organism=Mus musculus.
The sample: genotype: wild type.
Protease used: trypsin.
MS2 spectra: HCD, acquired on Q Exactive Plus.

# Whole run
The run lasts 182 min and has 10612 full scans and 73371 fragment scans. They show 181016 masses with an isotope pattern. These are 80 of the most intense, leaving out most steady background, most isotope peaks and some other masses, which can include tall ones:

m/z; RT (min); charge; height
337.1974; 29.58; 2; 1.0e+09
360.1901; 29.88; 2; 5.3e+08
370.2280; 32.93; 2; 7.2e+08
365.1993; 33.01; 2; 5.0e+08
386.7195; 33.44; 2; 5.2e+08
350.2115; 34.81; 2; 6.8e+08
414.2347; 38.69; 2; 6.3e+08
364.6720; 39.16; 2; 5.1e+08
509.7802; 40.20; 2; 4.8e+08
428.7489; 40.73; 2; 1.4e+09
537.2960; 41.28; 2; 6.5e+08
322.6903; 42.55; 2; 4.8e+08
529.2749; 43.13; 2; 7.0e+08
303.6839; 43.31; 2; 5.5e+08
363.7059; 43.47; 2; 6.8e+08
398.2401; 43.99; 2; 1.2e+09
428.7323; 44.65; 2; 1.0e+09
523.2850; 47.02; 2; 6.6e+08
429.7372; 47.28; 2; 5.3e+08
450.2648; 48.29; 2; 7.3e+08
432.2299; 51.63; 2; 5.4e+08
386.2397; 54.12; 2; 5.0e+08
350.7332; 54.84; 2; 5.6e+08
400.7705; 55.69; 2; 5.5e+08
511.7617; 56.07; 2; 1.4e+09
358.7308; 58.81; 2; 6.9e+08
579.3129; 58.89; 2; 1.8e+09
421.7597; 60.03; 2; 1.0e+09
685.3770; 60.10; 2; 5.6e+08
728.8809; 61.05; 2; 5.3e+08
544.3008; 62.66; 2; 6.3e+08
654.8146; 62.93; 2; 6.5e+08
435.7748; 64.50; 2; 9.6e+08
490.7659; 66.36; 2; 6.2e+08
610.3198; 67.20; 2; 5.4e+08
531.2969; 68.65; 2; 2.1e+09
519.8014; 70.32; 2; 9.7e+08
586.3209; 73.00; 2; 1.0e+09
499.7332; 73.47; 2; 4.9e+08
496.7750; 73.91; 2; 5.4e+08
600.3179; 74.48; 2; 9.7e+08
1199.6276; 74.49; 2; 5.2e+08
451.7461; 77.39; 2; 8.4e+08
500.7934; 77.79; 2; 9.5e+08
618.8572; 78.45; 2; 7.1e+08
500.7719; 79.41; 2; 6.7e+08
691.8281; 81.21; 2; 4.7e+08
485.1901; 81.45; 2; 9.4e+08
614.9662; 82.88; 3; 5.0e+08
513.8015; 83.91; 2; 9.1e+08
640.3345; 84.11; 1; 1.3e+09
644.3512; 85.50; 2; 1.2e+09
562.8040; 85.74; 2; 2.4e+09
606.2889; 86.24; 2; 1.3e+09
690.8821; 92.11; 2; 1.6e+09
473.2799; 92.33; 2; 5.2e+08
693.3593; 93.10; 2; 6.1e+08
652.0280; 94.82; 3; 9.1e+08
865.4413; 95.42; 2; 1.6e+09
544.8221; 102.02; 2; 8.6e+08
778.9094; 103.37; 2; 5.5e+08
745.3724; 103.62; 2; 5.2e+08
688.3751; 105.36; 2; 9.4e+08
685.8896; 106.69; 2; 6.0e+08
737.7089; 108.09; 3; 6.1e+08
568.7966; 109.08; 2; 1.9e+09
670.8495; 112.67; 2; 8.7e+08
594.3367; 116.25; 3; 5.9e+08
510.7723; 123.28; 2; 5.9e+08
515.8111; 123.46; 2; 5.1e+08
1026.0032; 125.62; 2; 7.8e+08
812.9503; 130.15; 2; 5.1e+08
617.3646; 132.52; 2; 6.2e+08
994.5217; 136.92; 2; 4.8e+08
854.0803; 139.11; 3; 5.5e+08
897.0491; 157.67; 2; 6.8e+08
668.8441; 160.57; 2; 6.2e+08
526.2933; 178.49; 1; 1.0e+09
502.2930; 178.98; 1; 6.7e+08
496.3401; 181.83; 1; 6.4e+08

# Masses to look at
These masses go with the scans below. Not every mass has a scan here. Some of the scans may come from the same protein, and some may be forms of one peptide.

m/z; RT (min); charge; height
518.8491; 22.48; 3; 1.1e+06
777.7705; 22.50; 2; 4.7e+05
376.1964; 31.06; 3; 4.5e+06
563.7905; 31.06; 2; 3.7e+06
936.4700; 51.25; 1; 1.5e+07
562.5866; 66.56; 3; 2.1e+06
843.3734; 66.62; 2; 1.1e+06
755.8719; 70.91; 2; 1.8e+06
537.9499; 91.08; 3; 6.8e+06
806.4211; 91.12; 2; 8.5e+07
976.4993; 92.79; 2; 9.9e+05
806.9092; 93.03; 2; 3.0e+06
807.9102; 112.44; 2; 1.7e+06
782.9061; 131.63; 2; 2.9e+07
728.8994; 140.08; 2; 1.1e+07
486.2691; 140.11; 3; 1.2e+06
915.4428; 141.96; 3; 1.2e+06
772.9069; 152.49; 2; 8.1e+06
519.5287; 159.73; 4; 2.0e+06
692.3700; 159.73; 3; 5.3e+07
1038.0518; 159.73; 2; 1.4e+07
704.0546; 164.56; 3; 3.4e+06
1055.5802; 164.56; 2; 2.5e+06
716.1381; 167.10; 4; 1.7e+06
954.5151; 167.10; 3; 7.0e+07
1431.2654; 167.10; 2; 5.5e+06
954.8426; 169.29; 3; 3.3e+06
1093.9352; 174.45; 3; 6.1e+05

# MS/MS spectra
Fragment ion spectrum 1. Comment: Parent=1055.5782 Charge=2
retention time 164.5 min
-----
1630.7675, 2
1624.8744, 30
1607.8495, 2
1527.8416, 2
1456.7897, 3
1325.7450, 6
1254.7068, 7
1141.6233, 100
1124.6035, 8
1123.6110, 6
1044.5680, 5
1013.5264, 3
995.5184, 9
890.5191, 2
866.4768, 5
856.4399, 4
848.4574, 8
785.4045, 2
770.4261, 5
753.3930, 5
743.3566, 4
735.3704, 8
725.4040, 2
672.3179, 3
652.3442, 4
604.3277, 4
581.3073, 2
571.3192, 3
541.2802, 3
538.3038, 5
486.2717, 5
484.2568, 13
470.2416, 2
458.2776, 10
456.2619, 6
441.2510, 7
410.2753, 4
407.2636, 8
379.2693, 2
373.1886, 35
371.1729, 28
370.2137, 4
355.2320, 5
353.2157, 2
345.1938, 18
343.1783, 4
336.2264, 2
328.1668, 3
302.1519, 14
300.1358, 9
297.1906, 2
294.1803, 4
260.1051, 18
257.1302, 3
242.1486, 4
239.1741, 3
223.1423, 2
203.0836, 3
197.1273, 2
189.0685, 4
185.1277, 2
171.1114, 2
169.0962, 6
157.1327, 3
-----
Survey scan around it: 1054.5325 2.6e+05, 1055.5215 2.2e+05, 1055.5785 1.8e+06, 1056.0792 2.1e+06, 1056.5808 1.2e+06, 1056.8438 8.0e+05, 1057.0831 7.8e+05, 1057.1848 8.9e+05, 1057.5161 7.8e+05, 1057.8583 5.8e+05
Proposed sequence: IGMAIPAMAIPPVIMNTLEK
Probability: 99%
Lower-ranked matches: nothing close
From: Sideroflexin-3 (Sfxn3, Q91V61)
Marked peaks:
- int. AI-CO, 157.1327
- int. PA, 169.0962
- b2, 171.1114
- int. AI, 185.1277
- int. GM, 189.0685
- int. PV, 197.1273
- int. MA, 203.0836
- int. GMA, 260.1051
- int. PPV, 294.1803
- int. PAM, 300.1358
- b3, 302.1519
- a4, 345.1938
- int. AIPA, 353.2157
- int. PAMA, 371.1729
- b4, 373.1886
- int. IPPV, 407.2636
- int. PVIM, 441.2510
- a5, 458.2776
- int. PAMAI, 484.2568
- b5, 486.2717
- int. PPVIM, 538.3038
- y10++, 571.3192
- int. PAMAIP, 581.3073
- y5, 604.3277
- int. PPVIMN, 652.3442
- y6, 735.3704
- b8, 785.4045
- y7, 848.4574
- b9, 856.4399
- y9, 1044.5680
- y10-H2O, 1123.6110
- y10-NH3, 1124.6035
- y10, 1141.6233
- y11, 1254.7068
- y12, 1325.7450
- y13, 1456.7897
- y14, 1527.8416
- y15-NH3, 1607.8495
- y15, 1624.8744

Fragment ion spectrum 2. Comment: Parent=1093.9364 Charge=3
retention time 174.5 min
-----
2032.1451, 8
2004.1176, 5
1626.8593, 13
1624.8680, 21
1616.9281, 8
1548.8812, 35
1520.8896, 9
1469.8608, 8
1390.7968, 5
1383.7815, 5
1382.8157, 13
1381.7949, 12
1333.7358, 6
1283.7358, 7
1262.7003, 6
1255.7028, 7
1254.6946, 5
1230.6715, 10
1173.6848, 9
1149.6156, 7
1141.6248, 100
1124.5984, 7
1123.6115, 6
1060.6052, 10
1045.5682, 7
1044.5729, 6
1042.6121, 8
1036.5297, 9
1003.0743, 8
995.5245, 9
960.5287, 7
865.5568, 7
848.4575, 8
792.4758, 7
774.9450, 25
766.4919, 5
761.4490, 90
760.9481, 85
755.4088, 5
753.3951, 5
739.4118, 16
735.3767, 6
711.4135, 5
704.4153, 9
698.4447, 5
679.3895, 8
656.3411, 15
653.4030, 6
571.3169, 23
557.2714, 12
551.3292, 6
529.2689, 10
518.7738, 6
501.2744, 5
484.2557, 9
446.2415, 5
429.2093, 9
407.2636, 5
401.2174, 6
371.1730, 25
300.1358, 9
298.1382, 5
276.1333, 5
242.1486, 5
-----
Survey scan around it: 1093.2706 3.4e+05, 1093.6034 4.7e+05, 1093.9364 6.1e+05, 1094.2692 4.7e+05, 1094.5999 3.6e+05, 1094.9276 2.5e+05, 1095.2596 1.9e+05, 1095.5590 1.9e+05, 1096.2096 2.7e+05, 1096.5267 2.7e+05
Proposed sequence: unassigned

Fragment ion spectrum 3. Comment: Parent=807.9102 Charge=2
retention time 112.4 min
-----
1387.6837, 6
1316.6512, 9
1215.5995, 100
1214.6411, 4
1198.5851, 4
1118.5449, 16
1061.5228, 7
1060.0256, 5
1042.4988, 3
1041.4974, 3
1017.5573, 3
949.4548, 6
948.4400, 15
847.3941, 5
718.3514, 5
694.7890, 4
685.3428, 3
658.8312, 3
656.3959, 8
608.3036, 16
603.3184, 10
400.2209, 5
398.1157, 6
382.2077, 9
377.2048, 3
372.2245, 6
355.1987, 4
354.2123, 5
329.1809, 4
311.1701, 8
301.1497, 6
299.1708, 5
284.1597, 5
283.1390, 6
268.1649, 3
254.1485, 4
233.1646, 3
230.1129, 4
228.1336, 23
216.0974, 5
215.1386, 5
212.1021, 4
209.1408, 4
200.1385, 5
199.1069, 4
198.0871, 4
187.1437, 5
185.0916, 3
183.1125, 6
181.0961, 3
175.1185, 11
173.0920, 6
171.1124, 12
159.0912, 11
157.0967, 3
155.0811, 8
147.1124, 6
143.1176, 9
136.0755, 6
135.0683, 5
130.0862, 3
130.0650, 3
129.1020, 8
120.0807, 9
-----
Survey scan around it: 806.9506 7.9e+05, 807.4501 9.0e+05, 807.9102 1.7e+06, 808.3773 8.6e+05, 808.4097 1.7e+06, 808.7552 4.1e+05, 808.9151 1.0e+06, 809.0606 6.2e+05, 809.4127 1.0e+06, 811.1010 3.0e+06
Proposed sequence: AGVATPGLTEDQ[+0.9840]LWR
Probability: 95%
Lower-ranked matches: nothing close
From: Sideroflexin-3 (Sfxn3, Q91V61)
Marked peaks:
- int. GV-CO, 129.1020
- int. VA-CO, 143.1176
- int. PG, 155.0811
- int. GV, 157.0967
- W immonium, 159.0912
- int. VA, 171.1124
- int. AT, 173.0920
- y1, 175.1185
- int. TP-H2O, 181.0961
- int. LT-CO, 187.1437
- int. TP, 199.1069
- a3, 200.1385
- int. LT, 215.1386
- b3, 228.1336
- int. PGL, 268.1649
- b4, 299.1708
- int. GVAT, 329.1809
- a5, 372.2245
- b5-H2O, 382.2077
- b5, 400.2209
- y4, 603.3184
- y10++, 608.3036
- y11++, 658.8312
- y12-H2O++, 685.3428
- y5, 718.3514
- y6, 847.3941
- y7, 948.4400
- y8, 1061.5228
- y9, 1118.5449
- y10, 1215.5995
- y11, 1316.6512
- y12, 1387.6837

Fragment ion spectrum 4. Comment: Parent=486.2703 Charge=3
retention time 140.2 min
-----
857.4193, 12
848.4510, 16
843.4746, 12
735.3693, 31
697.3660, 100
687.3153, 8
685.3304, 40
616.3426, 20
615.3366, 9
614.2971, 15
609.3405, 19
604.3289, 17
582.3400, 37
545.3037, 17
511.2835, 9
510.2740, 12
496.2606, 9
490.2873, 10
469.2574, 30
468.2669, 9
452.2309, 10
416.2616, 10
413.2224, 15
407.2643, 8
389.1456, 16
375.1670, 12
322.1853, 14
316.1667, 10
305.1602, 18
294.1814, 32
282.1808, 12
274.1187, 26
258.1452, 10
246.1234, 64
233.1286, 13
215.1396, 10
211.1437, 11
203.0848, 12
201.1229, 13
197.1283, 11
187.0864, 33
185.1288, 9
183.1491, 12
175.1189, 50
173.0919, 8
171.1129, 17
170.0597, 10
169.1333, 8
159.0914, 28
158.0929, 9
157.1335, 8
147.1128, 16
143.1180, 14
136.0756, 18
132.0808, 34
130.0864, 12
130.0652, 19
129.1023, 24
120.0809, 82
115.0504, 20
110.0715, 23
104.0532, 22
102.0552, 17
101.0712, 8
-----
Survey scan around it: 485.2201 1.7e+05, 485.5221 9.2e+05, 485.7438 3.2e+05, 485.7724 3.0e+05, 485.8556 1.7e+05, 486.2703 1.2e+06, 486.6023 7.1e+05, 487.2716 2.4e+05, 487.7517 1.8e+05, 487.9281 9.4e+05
Relative to scan 1, this peptide measures about 653.35 Da lighter. Shared peaks include that scan's y5, y6 and y7. Shifted by that mass: that scan's b9 to 203.0848 (b2 here).
Proposed sequence: MAIPPVIMNTLEK
Probability: 99%
Lower-ranked matches: nothing close
From: Sideroflexin-3 (Sfxn3, Q91V61)
Marked peaks:
- E immonium, 102.0552
- M immonium, 104.0532
- y1-H2O, 129.1023
- y1-NH3, 130.0864
- y1, 147.1128
- b2, 203.0848
- y2-H2O, 258.1452
- b3, 316.1667
- b4, 413.2224
- y4, 490.2873
- b5, 510.2740
- y5, 604.3289
- b6, 609.3405
- y6, 735.3693
- y7, 848.4510

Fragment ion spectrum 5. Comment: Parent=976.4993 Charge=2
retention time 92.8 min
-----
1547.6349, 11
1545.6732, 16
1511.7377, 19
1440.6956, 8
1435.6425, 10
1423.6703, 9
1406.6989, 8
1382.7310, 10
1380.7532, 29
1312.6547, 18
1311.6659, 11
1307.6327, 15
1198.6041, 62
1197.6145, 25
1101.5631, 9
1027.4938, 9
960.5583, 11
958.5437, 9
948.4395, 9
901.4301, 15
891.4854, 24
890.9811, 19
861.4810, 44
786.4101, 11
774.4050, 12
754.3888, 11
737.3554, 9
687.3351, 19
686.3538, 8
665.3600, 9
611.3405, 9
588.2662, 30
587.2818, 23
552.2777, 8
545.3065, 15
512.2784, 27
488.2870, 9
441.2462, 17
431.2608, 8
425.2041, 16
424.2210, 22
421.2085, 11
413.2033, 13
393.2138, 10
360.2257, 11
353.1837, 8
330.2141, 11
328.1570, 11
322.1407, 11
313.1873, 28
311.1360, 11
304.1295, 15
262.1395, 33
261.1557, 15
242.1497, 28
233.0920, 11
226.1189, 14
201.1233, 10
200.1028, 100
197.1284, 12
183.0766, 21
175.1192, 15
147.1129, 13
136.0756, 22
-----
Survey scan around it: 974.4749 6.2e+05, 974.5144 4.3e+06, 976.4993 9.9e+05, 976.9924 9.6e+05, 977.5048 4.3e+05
Proposed sequence: AQIQAQNPSIDVVYYN[+0.9840]K
Probability: 90%
Lower-ranked matches: nothing close
From: Sideroflexin-3 (Sfxn3, Q91V61)
Marked peaks:
- Y immonium, 136.0756
- y1, 147.1129
- b2-NH3, 183.0766
- b2, 200.1028
- int. SI, 201.1233
- int. QI, 242.1497
- y2, 262.1395
- b3, 313.1873
- int. PSID, 413.2033
- b4-NH3, 424.2210
- y3, 425.2041
- b4, 441.2462
- b5, 512.2784
- y4, 588.2662
- int. PSIDVV, 611.3405
- y5, 687.3351
- b7-NH3, 737.3554
- b7, 754.3888
- y6, 786.4101
- y7, 901.4301
- y10, 1198.6041
- y12-NH3, 1423.6703
- y12, 1440.6956
- y13, 1511.7377

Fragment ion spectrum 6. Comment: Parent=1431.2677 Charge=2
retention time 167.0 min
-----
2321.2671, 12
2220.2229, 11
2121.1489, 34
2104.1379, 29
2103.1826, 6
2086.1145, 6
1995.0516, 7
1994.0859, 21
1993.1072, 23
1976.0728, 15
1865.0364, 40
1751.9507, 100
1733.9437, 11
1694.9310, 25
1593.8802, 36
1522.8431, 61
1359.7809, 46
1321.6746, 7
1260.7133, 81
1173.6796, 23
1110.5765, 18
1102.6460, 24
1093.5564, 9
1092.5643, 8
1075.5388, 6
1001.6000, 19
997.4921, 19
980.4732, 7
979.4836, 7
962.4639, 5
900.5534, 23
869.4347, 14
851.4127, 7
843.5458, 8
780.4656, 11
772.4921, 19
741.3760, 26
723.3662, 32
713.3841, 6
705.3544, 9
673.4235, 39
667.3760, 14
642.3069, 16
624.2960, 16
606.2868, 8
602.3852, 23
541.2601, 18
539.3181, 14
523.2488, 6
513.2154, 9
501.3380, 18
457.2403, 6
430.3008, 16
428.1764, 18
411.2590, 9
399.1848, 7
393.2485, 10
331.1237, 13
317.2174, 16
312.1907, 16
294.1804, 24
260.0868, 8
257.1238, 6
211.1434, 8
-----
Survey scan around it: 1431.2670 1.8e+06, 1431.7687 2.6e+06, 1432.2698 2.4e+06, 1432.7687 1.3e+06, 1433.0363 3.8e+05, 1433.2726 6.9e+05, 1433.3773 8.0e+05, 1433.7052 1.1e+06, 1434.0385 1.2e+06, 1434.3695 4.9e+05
Proposed sequence: SGDAPITVQQLGTAYVSATTGAVATALGLK
Probability: 99%
Lower-ranked matches: nothing close
From: Sideroflexin-3 (Sfxn3, Q91V61)
Marked peaks:
- int. PI, 211.1434
- int. QQ, 257.1238
- b3, 260.0868
- int. PIT-H2O, 294.1804
- int. PIT, 312.1907
- y3, 317.2174
- b4, 331.1237
- int. PITV, 411.2590
- b5, 428.1764
- y4, 430.3008
- int. TVQQ, 457.2403
- y5, 501.3380
- b6-H2O, 523.2488
- int. PITVQ, 539.3181
- b6, 541.2601
- y6, 602.3852
- b7-H2O, 624.2960
- b7, 642.3069
- int. PITVQQ, 667.3760
- y7, 673.4235
- a8, 713.3841
- b8-H2O, 723.3662
- b8, 741.3760
- y8, 772.4921
- b9, 869.4347
- y10, 900.5534
- b10-H2O, 979.4836
- b10-NH3, 980.4732
- b10, 997.4921
- y11, 1001.6000
- b11-H2O, 1092.5643
- b11-NH3, 1093.5564
- y12, 1102.6460
- b11, 1110.5765
- y13, 1173.6796
- y14, 1260.7133
- b14-H2O, 1321.6746
- y15, 1359.7809
- y16, 1522.8431
- y17, 1593.8802
- y18, 1694.9310
- y19-H2O, 1733.9437
- y19, 1751.9507
- y20, 1865.0364
- y21-NH3, 1976.0728
- y21, 1993.1072
- y22-NH3, 2104.1379
- y22, 2121.1489
- y23, 2220.2229
- y24, 2321.2671

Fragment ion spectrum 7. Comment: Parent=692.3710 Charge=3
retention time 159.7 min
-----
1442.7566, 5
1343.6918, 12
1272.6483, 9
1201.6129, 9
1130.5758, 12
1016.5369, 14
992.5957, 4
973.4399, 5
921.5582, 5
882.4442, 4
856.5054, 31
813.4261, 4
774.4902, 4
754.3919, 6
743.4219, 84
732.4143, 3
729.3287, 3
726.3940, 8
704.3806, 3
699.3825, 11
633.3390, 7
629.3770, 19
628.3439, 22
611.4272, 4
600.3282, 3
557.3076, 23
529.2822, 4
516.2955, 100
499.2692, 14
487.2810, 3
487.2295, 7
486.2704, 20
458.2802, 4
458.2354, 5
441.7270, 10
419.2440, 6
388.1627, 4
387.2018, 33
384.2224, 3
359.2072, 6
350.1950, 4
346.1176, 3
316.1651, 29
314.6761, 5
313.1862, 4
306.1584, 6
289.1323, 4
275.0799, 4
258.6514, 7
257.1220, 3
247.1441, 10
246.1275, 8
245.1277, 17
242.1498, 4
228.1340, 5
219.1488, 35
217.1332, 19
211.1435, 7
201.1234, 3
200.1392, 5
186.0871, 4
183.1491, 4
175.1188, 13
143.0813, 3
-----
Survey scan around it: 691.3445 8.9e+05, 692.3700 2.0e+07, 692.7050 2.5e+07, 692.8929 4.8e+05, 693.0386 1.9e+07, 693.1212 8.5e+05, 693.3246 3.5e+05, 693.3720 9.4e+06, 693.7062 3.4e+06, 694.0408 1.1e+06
Proposed sequence: FVPFAAVAAANC[+57.0215]INIPLMR
Probability: 99%
Lower-ranked matches: nothing close
From: Sideroflexin-3 (Sfxn3, Q91V61) (or a close relative)
Marked peaks:
- int. AA, 143.0813
- y1, 175.1188
- int. IP-CO, 183.1491
- int. AN, 186.0871
- int. IN-CO, 200.1392
- int. IP, 211.1435
- int. PF-CO, 217.1332
- a2, 219.1488
- int. IN, 228.1340
- int. AAV, 242.1498
- int. PF, 245.1277
- b2, 247.1441
- int. AAN, 257.1220
- y4++, 258.6514
- int. NC[+57.0215], 275.0799
- y2-NH3, 289.1323
- y2, 306.1584
- int. AAVA, 313.1862
- int. PFA, 316.1651
- int. ANC[+57.0215], 346.1176
- int. PFAA, 387.2018
- int. NC[+57.0215]I, 388.1627
- y3, 419.2440
- int. PFAAV, 486.2704
- y4-NH3, 499.2692
- y4, 516.2955
- int. PFAAVA, 557.3076
- y5, 629.3770
- b6, 633.3390
- y6-NH3, 726.3940
- y6, 743.4219
- y7, 856.5054
- y8, 1016.5369
- y9, 1130.5758
- y10, 1201.6129
- y11, 1272.6483
- y12, 1343.6918
- y13, 1442.7566

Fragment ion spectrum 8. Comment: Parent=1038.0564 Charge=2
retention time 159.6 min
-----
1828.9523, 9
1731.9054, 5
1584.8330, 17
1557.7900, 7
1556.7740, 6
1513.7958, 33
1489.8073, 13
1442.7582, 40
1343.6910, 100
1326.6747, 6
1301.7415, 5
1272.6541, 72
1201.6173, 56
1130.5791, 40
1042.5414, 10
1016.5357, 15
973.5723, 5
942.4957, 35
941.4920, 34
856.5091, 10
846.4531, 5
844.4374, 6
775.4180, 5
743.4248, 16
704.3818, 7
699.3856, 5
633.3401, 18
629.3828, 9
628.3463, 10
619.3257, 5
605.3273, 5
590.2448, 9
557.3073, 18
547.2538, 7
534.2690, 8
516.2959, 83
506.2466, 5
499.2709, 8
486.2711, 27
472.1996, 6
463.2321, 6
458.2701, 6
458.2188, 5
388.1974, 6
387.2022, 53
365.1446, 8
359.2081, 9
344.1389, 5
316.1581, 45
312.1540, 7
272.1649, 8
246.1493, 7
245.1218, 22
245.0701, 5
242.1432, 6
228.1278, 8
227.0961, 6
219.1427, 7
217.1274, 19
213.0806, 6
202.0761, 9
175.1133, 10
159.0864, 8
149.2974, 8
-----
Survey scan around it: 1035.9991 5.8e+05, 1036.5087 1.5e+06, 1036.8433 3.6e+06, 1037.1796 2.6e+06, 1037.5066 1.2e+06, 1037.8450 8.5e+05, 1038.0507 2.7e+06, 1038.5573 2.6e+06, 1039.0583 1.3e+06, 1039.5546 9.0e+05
The same neutral mass as scan 7, at another charge and at about the same time. Recurring here: that scan's y6, y7, y8, y9, y10, y11, y12 and y13.
Proposed sequence: FVPFAAVAAANC[+57.0215]INIPLMR
Probability: 90%
Lower-ranked matches: nothing close
From: Sideroflexin-3 (Sfxn3, Q91V61) (or a close relative)
Marked peaks:
- int. PFAA, 387.2022
- int. PFAAV, 486.2711
- y4-NH3, 499.2709
- y4, 516.2959
- int. PFAAVA, 557.3073
- y5, 629.3828
- b6, 633.3401
- y6, 743.4248
- y7, 856.5091
- y8, 1016.5357
- b11-NH3, 1042.5414
- y9, 1130.5791
- y10, 1201.6173
- y11, 1272.6541
- y12-NH3, 1326.6747
- y12, 1343.6910
- y13, 1442.7582
- y14, 1513.7958
- y15, 1584.8330
- y16, 1731.9054
- y17, 1828.9523

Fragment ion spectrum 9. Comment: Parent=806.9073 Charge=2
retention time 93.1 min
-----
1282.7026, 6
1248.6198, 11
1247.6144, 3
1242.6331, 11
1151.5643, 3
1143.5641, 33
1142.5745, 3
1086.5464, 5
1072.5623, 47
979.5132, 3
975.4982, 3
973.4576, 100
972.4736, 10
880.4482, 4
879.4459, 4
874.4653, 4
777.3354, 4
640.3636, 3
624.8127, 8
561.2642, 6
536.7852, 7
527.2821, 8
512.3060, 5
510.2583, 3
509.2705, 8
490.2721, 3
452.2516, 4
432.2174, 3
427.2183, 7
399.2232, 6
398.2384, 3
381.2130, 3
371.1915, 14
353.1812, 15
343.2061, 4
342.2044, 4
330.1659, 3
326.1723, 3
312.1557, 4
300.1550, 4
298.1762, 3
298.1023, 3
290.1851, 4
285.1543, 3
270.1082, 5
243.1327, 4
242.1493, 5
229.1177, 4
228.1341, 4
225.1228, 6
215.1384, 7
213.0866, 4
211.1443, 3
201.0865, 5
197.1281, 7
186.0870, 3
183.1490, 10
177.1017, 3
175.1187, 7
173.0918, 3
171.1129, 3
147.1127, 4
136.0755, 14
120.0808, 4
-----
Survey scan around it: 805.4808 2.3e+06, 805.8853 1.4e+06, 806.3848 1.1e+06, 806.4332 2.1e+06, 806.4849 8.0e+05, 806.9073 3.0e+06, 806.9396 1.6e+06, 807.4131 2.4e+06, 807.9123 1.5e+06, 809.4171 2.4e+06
Proposed sequence: ELQVGIPVTDEAGQ[+0.9840]R
Probability: 95%
Lower-ranked matches: nothing close
From: Sideroflexin-3 (Sfxn3, Q91V61)
Marked peaks:
- int. GI, 171.1129
- int. EA-CO, 173.0918
- y1, 175.1187
- int. IP-CO, 183.1490
- int. PV, 197.1281
- int. EA, 201.0865
- int. IP, 211.1443
- a2, 215.1384
- b2-H2O, 225.1228
- int. QV, 228.1341
- int. LQ, 242.1493
- b2, 243.1327
- int. QVG, 285.1543
- int. PVT, 298.1762
- b3-H2O, 353.1812
- b3, 371.1915
- int. LQVG, 398.2384
- y4, 432.2174
- b4-H2O, 452.2516
- b5-H2O, 509.2705
- b5-NH3, 510.2583
- b5, 527.2821
- y5, 561.2642
- b6, 640.3636
- y7, 777.3354
- y9, 973.4576
- y10, 1086.5464
- y11, 1143.5641
- y12, 1242.6331

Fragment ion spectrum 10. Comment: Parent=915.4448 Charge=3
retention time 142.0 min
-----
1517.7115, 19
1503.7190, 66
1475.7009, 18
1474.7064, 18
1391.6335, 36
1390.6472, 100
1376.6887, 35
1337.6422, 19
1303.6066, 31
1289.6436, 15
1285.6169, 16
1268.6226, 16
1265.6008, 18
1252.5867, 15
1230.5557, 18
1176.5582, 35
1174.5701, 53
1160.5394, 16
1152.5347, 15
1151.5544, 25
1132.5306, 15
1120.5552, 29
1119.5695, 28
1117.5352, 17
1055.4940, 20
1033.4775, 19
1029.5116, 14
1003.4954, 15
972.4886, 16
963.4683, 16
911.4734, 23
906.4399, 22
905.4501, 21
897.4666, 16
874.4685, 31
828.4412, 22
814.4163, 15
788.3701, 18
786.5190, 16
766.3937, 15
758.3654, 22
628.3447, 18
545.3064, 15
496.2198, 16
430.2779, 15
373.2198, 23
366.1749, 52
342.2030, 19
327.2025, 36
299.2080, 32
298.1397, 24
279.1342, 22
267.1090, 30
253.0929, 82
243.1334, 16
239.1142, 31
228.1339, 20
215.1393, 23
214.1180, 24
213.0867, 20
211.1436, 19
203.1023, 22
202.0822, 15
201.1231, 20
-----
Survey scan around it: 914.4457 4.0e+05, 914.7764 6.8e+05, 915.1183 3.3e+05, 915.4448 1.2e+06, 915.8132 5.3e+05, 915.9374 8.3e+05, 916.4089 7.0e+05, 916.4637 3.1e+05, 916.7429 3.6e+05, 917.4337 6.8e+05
Proposed sequence: HETQPYEVALVHWENEELNYIK with an M+3 precursor
Probability: 55%
Lower-ranked matches: nothing close
From: Required for meiotic nuclear division protein 1 homolog (Rmnd1, Q8CI78), if the peptide is right
Marked peaks:
- a2, 239.1142
- b2, 267.1090
- b4, 496.2198
- b9, 1055.4940
- y9, 1151.5544
- y10, 1337.6422
- y11, 1474.7064
- y11 M+1, 1475.7009

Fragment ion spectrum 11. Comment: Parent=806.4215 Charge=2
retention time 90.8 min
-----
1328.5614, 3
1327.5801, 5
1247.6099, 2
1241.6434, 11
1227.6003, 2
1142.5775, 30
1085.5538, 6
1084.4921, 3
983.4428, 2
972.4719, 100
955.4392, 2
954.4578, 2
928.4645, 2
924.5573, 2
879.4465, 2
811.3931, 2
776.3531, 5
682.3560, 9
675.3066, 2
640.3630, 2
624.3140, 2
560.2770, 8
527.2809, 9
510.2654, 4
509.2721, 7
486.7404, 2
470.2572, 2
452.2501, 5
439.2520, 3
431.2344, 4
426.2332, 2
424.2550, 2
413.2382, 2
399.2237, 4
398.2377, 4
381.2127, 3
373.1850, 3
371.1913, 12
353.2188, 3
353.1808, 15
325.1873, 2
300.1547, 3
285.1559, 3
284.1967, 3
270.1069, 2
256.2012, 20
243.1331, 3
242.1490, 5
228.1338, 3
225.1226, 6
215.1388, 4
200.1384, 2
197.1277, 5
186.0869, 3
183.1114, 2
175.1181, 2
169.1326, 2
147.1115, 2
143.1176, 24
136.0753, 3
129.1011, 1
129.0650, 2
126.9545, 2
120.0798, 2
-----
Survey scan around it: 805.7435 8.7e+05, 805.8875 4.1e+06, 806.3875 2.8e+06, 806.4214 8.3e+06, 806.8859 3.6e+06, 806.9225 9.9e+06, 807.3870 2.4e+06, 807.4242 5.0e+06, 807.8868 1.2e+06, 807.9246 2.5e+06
Against scan 9, the neutral mass is about 0.97 Da lighter. Shared peaks include scan 9's b2, b3, b5, b6 and y1. Shifted by that mass: that scan's y4 to 431.2344, y7 to 776.3531, y9 to 972.4719, y10 to 1085.5538, y11 to 1142.5775.
Proposed sequence: ELQVGIPVTDEAGQR
Probability: 99%
Lower-ranked matches: nothing close
From: Sideroflexin-3 (Sfxn3, Q91V61)
Marked peaks:
- int. AG, 129.0650
- int. PV-CO, 169.1326
- y1, 175.1181
- int. GQ, 186.0869
- int. PV, 197.1277
- int. QV-CO, 200.1384
- a2, 215.1388
- b2-H2O, 225.1226
- int. QV, 228.1338
- int. LQ, 242.1490
- b2, 243.1331
- int. QVG, 285.1559
- b3-H2O, 353.1808
- b3, 371.1913
- int. LQVG, 398.2377
- y4, 431.2344
- b4-H2O, 452.2501
- b4, 470.2572
- y9++, 486.7404
- b5-H2O, 509.2721
- b5, 527.2809
- y5, 560.2770
- b6, 640.3630
- y6, 675.3066
- y7, 776.3531
- y9-H2O, 954.4578
- y9-NH3, 955.4392
- y9, 972.4719
- y10, 1085.5538
- y11, 1142.5775
- y12, 1241.6434

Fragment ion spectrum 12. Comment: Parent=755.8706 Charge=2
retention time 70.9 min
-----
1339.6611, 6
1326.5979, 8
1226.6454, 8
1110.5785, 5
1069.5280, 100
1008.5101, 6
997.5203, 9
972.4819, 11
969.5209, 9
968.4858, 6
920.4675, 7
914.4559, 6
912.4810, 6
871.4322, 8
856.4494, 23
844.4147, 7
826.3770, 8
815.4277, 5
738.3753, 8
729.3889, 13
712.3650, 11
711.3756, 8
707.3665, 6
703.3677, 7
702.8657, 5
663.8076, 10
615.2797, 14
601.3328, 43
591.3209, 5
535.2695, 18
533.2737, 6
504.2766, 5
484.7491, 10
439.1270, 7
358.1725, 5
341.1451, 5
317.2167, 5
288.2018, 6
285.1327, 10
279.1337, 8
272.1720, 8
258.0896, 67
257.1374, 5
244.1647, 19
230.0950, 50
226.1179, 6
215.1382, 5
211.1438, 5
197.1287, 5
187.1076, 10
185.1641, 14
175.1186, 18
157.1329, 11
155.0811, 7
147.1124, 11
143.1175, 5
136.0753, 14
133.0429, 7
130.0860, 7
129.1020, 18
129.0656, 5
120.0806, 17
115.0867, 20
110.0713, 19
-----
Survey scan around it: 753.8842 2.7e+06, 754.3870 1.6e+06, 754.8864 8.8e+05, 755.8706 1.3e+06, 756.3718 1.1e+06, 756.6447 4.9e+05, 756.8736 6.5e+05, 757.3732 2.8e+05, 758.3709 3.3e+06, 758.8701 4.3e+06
Proposed sequence: ALPC[+57.0215]PGADQPPYPK
Probability: 99%
Lower-ranked matches: nothing close
From: Adhesion G protein-coupled receptor A1 (Adgra1, Q8C4G9)
Marked peaks:
- y1-H2O, 129.1020
- y1-NH3, 130.0860
- C(cam) immonium, 133.0429
- Y immonium, 136.0753
- y1, 147.1124
- a2, 157.1329
- int. PGA, 226.1179
- y2, 244.1647
- int. DQP, 341.1451
- int. PPY, 358.1725
- y4, 504.2766
- y10++, 535.2695
- y5, 601.3328
- y11++, 615.2797
- y12++, 663.8076
- y6-NH3, 712.3650
- y6, 729.3889
- y7, 844.4147
- y9, 972.4819
- y10, 1069.5280
- y12, 1326.5979

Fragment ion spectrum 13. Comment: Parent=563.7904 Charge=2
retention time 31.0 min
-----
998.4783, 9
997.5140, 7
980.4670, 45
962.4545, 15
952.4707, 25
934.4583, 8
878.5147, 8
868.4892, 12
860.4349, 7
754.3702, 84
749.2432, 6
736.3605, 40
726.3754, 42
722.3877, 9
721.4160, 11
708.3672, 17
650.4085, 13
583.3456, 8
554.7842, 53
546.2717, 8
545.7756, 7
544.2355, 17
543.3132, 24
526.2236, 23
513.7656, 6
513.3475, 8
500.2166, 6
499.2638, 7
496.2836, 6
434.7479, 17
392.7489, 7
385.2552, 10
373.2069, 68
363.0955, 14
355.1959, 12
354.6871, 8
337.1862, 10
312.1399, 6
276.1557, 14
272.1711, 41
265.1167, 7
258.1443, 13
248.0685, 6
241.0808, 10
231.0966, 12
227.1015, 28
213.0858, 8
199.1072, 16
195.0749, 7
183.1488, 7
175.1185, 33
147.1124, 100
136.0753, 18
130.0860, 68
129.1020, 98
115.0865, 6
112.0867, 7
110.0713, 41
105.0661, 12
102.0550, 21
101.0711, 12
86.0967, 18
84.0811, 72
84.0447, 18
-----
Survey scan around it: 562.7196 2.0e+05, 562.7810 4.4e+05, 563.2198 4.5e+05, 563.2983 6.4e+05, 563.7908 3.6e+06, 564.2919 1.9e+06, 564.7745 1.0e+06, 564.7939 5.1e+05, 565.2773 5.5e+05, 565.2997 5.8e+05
Proposed sequence: EEERPLPEK
Probability: 99%
Lower-ranked matches: nothing close
From: Potassium voltage-gated channel subfamily A member 1 (Kcna1, P16388)
Marked peaks:
- E-H2O immonium, 84.0447
- K-NH3 immonium, 84.0811
- L/I immonium, 86.0967
- a1, 102.0550
- R-NH3 immonium, 112.0867
- y1-H2O, 129.1020
- y1-NH3, 130.0860
- y1, 147.1124
- int. PE-CO, 199.1072
- int. PE, 227.1015
- a2, 231.0966
- b2-H2O, 241.0808
- y2-H2O, 258.1443
- y2, 276.1557
- b5-H2O++, 312.1399
- y3-H2O, 355.1959
- y3, 373.2069
- y7++, 434.7479
- int. ERPL, 496.2836
- y8++, 499.2638
- b4-H2O, 526.2236
- b4, 544.2355
- precursor-H2O++, 554.7842
- y5, 583.3456
- a6, 726.3754
- b6-H2O, 736.3605
- b6, 754.3702
- y7, 868.4892
- a8, 952.4707
- b8-H2O, 962.4545
- b8, 980.4670

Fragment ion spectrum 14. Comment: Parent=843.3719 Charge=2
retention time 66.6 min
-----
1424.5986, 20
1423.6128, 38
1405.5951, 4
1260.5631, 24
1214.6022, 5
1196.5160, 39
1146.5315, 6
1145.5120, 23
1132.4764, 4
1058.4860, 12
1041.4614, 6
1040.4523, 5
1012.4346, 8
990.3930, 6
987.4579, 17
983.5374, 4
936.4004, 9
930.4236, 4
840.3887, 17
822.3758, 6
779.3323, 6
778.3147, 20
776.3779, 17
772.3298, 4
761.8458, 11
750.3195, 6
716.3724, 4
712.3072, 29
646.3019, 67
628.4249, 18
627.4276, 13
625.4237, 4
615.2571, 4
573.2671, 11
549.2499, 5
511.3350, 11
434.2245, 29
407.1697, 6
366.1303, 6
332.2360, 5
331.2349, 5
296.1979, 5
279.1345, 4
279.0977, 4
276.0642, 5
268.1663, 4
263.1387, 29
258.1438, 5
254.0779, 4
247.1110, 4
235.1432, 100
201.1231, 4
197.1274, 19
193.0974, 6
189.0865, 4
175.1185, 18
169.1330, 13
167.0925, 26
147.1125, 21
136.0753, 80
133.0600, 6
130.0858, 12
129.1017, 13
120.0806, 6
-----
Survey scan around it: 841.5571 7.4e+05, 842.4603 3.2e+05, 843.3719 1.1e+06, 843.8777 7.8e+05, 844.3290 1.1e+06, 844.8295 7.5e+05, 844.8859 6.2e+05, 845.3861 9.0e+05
Proposed sequence: YVYDSAFH[+57.0215]PDTGEK
Probability: 90%
Lower-ranked matches: nothing close
From: Sideroflexin-3 (Sfxn3, Q91V61)
Marked peaks:
- F immonium, 120.0806
- y1-H2O, 129.1017
- y1-NH3, 130.0858
- Y immonium, 136.0753
- y1, 147.1125
- a2, 235.1432
- y2-H2O, 258.1438
- b2, 263.1387
- int. YD, 279.0977
- int. YDS, 366.1303
- int. H[+57.0215]PD, 407.1697
- y4, 434.2245
- y5, 549.2499
- y10++, 573.2671
- y6, 646.3019
- y12++, 712.3072
- y13++, 761.8458
- y7-H2O, 822.3758
- y7, 840.3887
- y8, 987.4579
- b8, 1040.4523
- y9-NH3, 1041.4614
- y9, 1058.4860
- y10, 1145.5120
- y11, 1260.5631
- y12-H2O, 1405.5951
- y12, 1423.6128

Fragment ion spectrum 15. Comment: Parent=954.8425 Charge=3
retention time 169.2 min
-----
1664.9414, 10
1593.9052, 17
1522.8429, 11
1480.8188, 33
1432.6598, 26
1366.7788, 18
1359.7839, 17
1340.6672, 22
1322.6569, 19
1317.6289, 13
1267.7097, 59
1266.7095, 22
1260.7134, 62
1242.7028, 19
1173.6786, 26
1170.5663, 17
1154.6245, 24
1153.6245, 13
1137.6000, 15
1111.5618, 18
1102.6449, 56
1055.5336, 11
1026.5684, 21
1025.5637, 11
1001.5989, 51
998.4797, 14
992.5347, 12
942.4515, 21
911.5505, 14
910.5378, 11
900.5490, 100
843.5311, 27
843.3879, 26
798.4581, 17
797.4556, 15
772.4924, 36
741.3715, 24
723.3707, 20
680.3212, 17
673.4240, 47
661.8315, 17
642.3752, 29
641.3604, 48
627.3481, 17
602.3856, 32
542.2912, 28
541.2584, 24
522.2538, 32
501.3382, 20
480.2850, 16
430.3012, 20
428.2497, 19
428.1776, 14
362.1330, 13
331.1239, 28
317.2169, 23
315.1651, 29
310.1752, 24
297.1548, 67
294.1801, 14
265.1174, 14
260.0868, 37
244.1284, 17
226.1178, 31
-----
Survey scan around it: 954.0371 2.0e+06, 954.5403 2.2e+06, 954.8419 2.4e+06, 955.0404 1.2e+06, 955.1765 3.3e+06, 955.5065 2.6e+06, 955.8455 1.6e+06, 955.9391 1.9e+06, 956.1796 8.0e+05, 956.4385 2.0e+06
Against scan 6, the neutral mass is about 0.98 Da heavier. Shared peaks include that scan's y8, y10, y11, y12, y13, y14, y15 and y16. Shifted by that mass: that scan's b10 to 998.4797, b11 to 1111.5618.
Proposed sequence: SGDAPITVQ[+0.9840]QLGTAYVSATTGAVATALGLK
Probability: 50%
Lower-ranked matches: SGDAPITVQQ[+0.9840]LGTAYVSATTGAVATALGLK (confidence 50%)
From: Sideroflexin-3 (Sfxn3, Q91V61)
Marked peaks (best match):
- int. ATA-H2O, 226.1178
- int. ATA, 244.1284
- b3, 260.0868
- y3, 317.2169
- b4, 331.1239
- b5, 428.1776
- y4, 430.3012
- y5, 501.3382
- b6, 541.2584
- y6, 602.3856
- y7, 673.4240
- b8-H2O, 723.3707
- b8, 741.3715
- y8, 772.4924
- y9, 843.5311
- y10, 900.5490
- b10, 998.4797
- y11, 1001.5989
- y12, 1102.6449
- b11, 1111.5618
- y13, 1173.6786
- y14-H2O, 1242.7028
- y14, 1260.7134
- y26++, 1266.7095
- b14-H2O, 1322.6569
- b14, 1340.6672
- y15, 1359.7839
- y16, 1522.8429

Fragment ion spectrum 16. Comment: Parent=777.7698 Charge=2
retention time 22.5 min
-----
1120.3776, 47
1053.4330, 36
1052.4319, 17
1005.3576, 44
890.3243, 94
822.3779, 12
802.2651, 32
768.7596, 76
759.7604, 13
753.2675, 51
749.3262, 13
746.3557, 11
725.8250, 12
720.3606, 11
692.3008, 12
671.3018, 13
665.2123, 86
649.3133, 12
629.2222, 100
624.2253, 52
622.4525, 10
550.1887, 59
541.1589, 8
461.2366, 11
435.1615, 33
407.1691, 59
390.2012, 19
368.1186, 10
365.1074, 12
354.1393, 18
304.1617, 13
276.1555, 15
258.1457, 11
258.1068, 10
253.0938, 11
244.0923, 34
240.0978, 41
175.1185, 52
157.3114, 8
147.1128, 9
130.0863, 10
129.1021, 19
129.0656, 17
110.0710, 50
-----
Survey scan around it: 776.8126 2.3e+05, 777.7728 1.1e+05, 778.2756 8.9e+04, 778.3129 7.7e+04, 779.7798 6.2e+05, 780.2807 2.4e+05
Proposed sequence: [-17.0265]-QADHDDHEC[+57.0215]C[+57.0215]ER
Probability: 99%
Lower-ranked matches: nothing close
From: Potassium voltage-gated channel subfamily A member 1 (Kcna1, P16388)
Marked peaks:
- H immonium, 110.0710
- y1, 175.1185
- int. DH, 253.0938
- y2, 304.1617
- int. DHD, 368.1186
- a4, 407.1691
- b4, 435.1615
- b5, 550.1887
- y4, 624.2253
- y9++, 629.2222
- b6, 665.2123
- y5, 753.2675
- precursor-H2O++, 768.7596
- y6, 890.3243
- y7, 1005.3576
- y8, 1120.3776

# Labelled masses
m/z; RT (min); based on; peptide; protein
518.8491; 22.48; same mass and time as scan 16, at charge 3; [-17.0265]-QADHDDHEC[+57.0215]C[+57.0215]ER; Kcna1
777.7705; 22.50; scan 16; [-17.0265]-QADHDDHEC[+57.0215]C[+57.0215]ER; Kcna1
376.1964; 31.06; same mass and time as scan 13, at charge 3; EEERPLPEK; Kcna1
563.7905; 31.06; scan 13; EEERPLPEK; Kcna1
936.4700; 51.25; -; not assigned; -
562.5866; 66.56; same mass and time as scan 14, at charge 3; YVYDSAFH[+57.0215]PDTGEK; Sfxn3
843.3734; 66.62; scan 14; YVYDSAFH[+57.0215]PDTGEK; Sfxn3
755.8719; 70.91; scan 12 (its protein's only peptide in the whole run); ALPC[+57.0215]PGADQPPYPK; Adgra1 (rests on one peptide)
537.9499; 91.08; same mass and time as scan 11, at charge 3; ELQVGIPVTDEAGQR; Sfxn3
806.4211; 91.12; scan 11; ELQVGIPVTDEAGQR; Sfxn3
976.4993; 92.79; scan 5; AQIQAQNPSIDVVYYN[+0.9840]K; Sfxn3
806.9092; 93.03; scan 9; ELQVGIPVTDEAGQ[+0.9840]R; Sfxn3
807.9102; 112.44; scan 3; AGVATPGLTEDQ[+0.9840]LWR; Sfxn3
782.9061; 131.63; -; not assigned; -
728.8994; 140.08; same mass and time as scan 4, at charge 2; MAIPPVIMNTLEK; Sfxn3
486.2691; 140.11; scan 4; MAIPPVIMNTLEK; Sfxn3
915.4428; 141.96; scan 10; HETQPYEVALVHWENEELNYIK with an M+3 precursor (uncertain); Rmnd1, if the peptide is right
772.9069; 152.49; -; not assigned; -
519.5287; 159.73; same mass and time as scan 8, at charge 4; FVPFAAVAAANC[+57.0215]INIPLMR; Sfxn3 (or a close relative)
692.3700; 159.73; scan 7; FVPFAAVAAANC[+57.0215]INIPLMR; Sfxn3 (or a close relative)
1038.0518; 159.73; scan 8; FVPFAAVAAANC[+57.0215]INIPLMR; Sfxn3 (or a close relative)
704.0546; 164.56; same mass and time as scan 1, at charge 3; IGMAIPAMAIPPVIMNTLEK; Sfxn3
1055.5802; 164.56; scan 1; IGMAIPAMAIPPVIMNTLEK; Sfxn3
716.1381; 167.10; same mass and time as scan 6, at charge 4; SGDAPITVQQLGTAYVSATTGAVATALGLK; Sfxn3
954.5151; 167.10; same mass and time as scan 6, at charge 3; SGDAPITVQQLGTAYVSATTGAVATALGLK; Sfxn3
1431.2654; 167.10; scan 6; SGDAPITVQQLGTAYVSATTGAVATALGLK; Sfxn3
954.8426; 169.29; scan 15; SGDAPITVQ[+0.9840]QLGTAYVSATTGAVATALGLK (site uncertain); Sfxn3
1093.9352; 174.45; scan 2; not assigned; -

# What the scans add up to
- Scans 1, 3, 4, 5, 6, 7, 8, 9, 11, 14 and 15: 8 peptides of Sideroflexin-3 (Sfxn3, Q91V61). These scans cover residues 55-69, 72-85, 136-165, 178-196, 199-213, 233-252 and 303-319 of its 321 residues. 1 of the peptides could also come from a close relative.
- Scans 13 and 16: 2 peptides of Potassium voltage-gated channel subfamily A member 1 (Kcna1, P16388). These scans cover residues 27-38 and 139-147 of its 495 residues.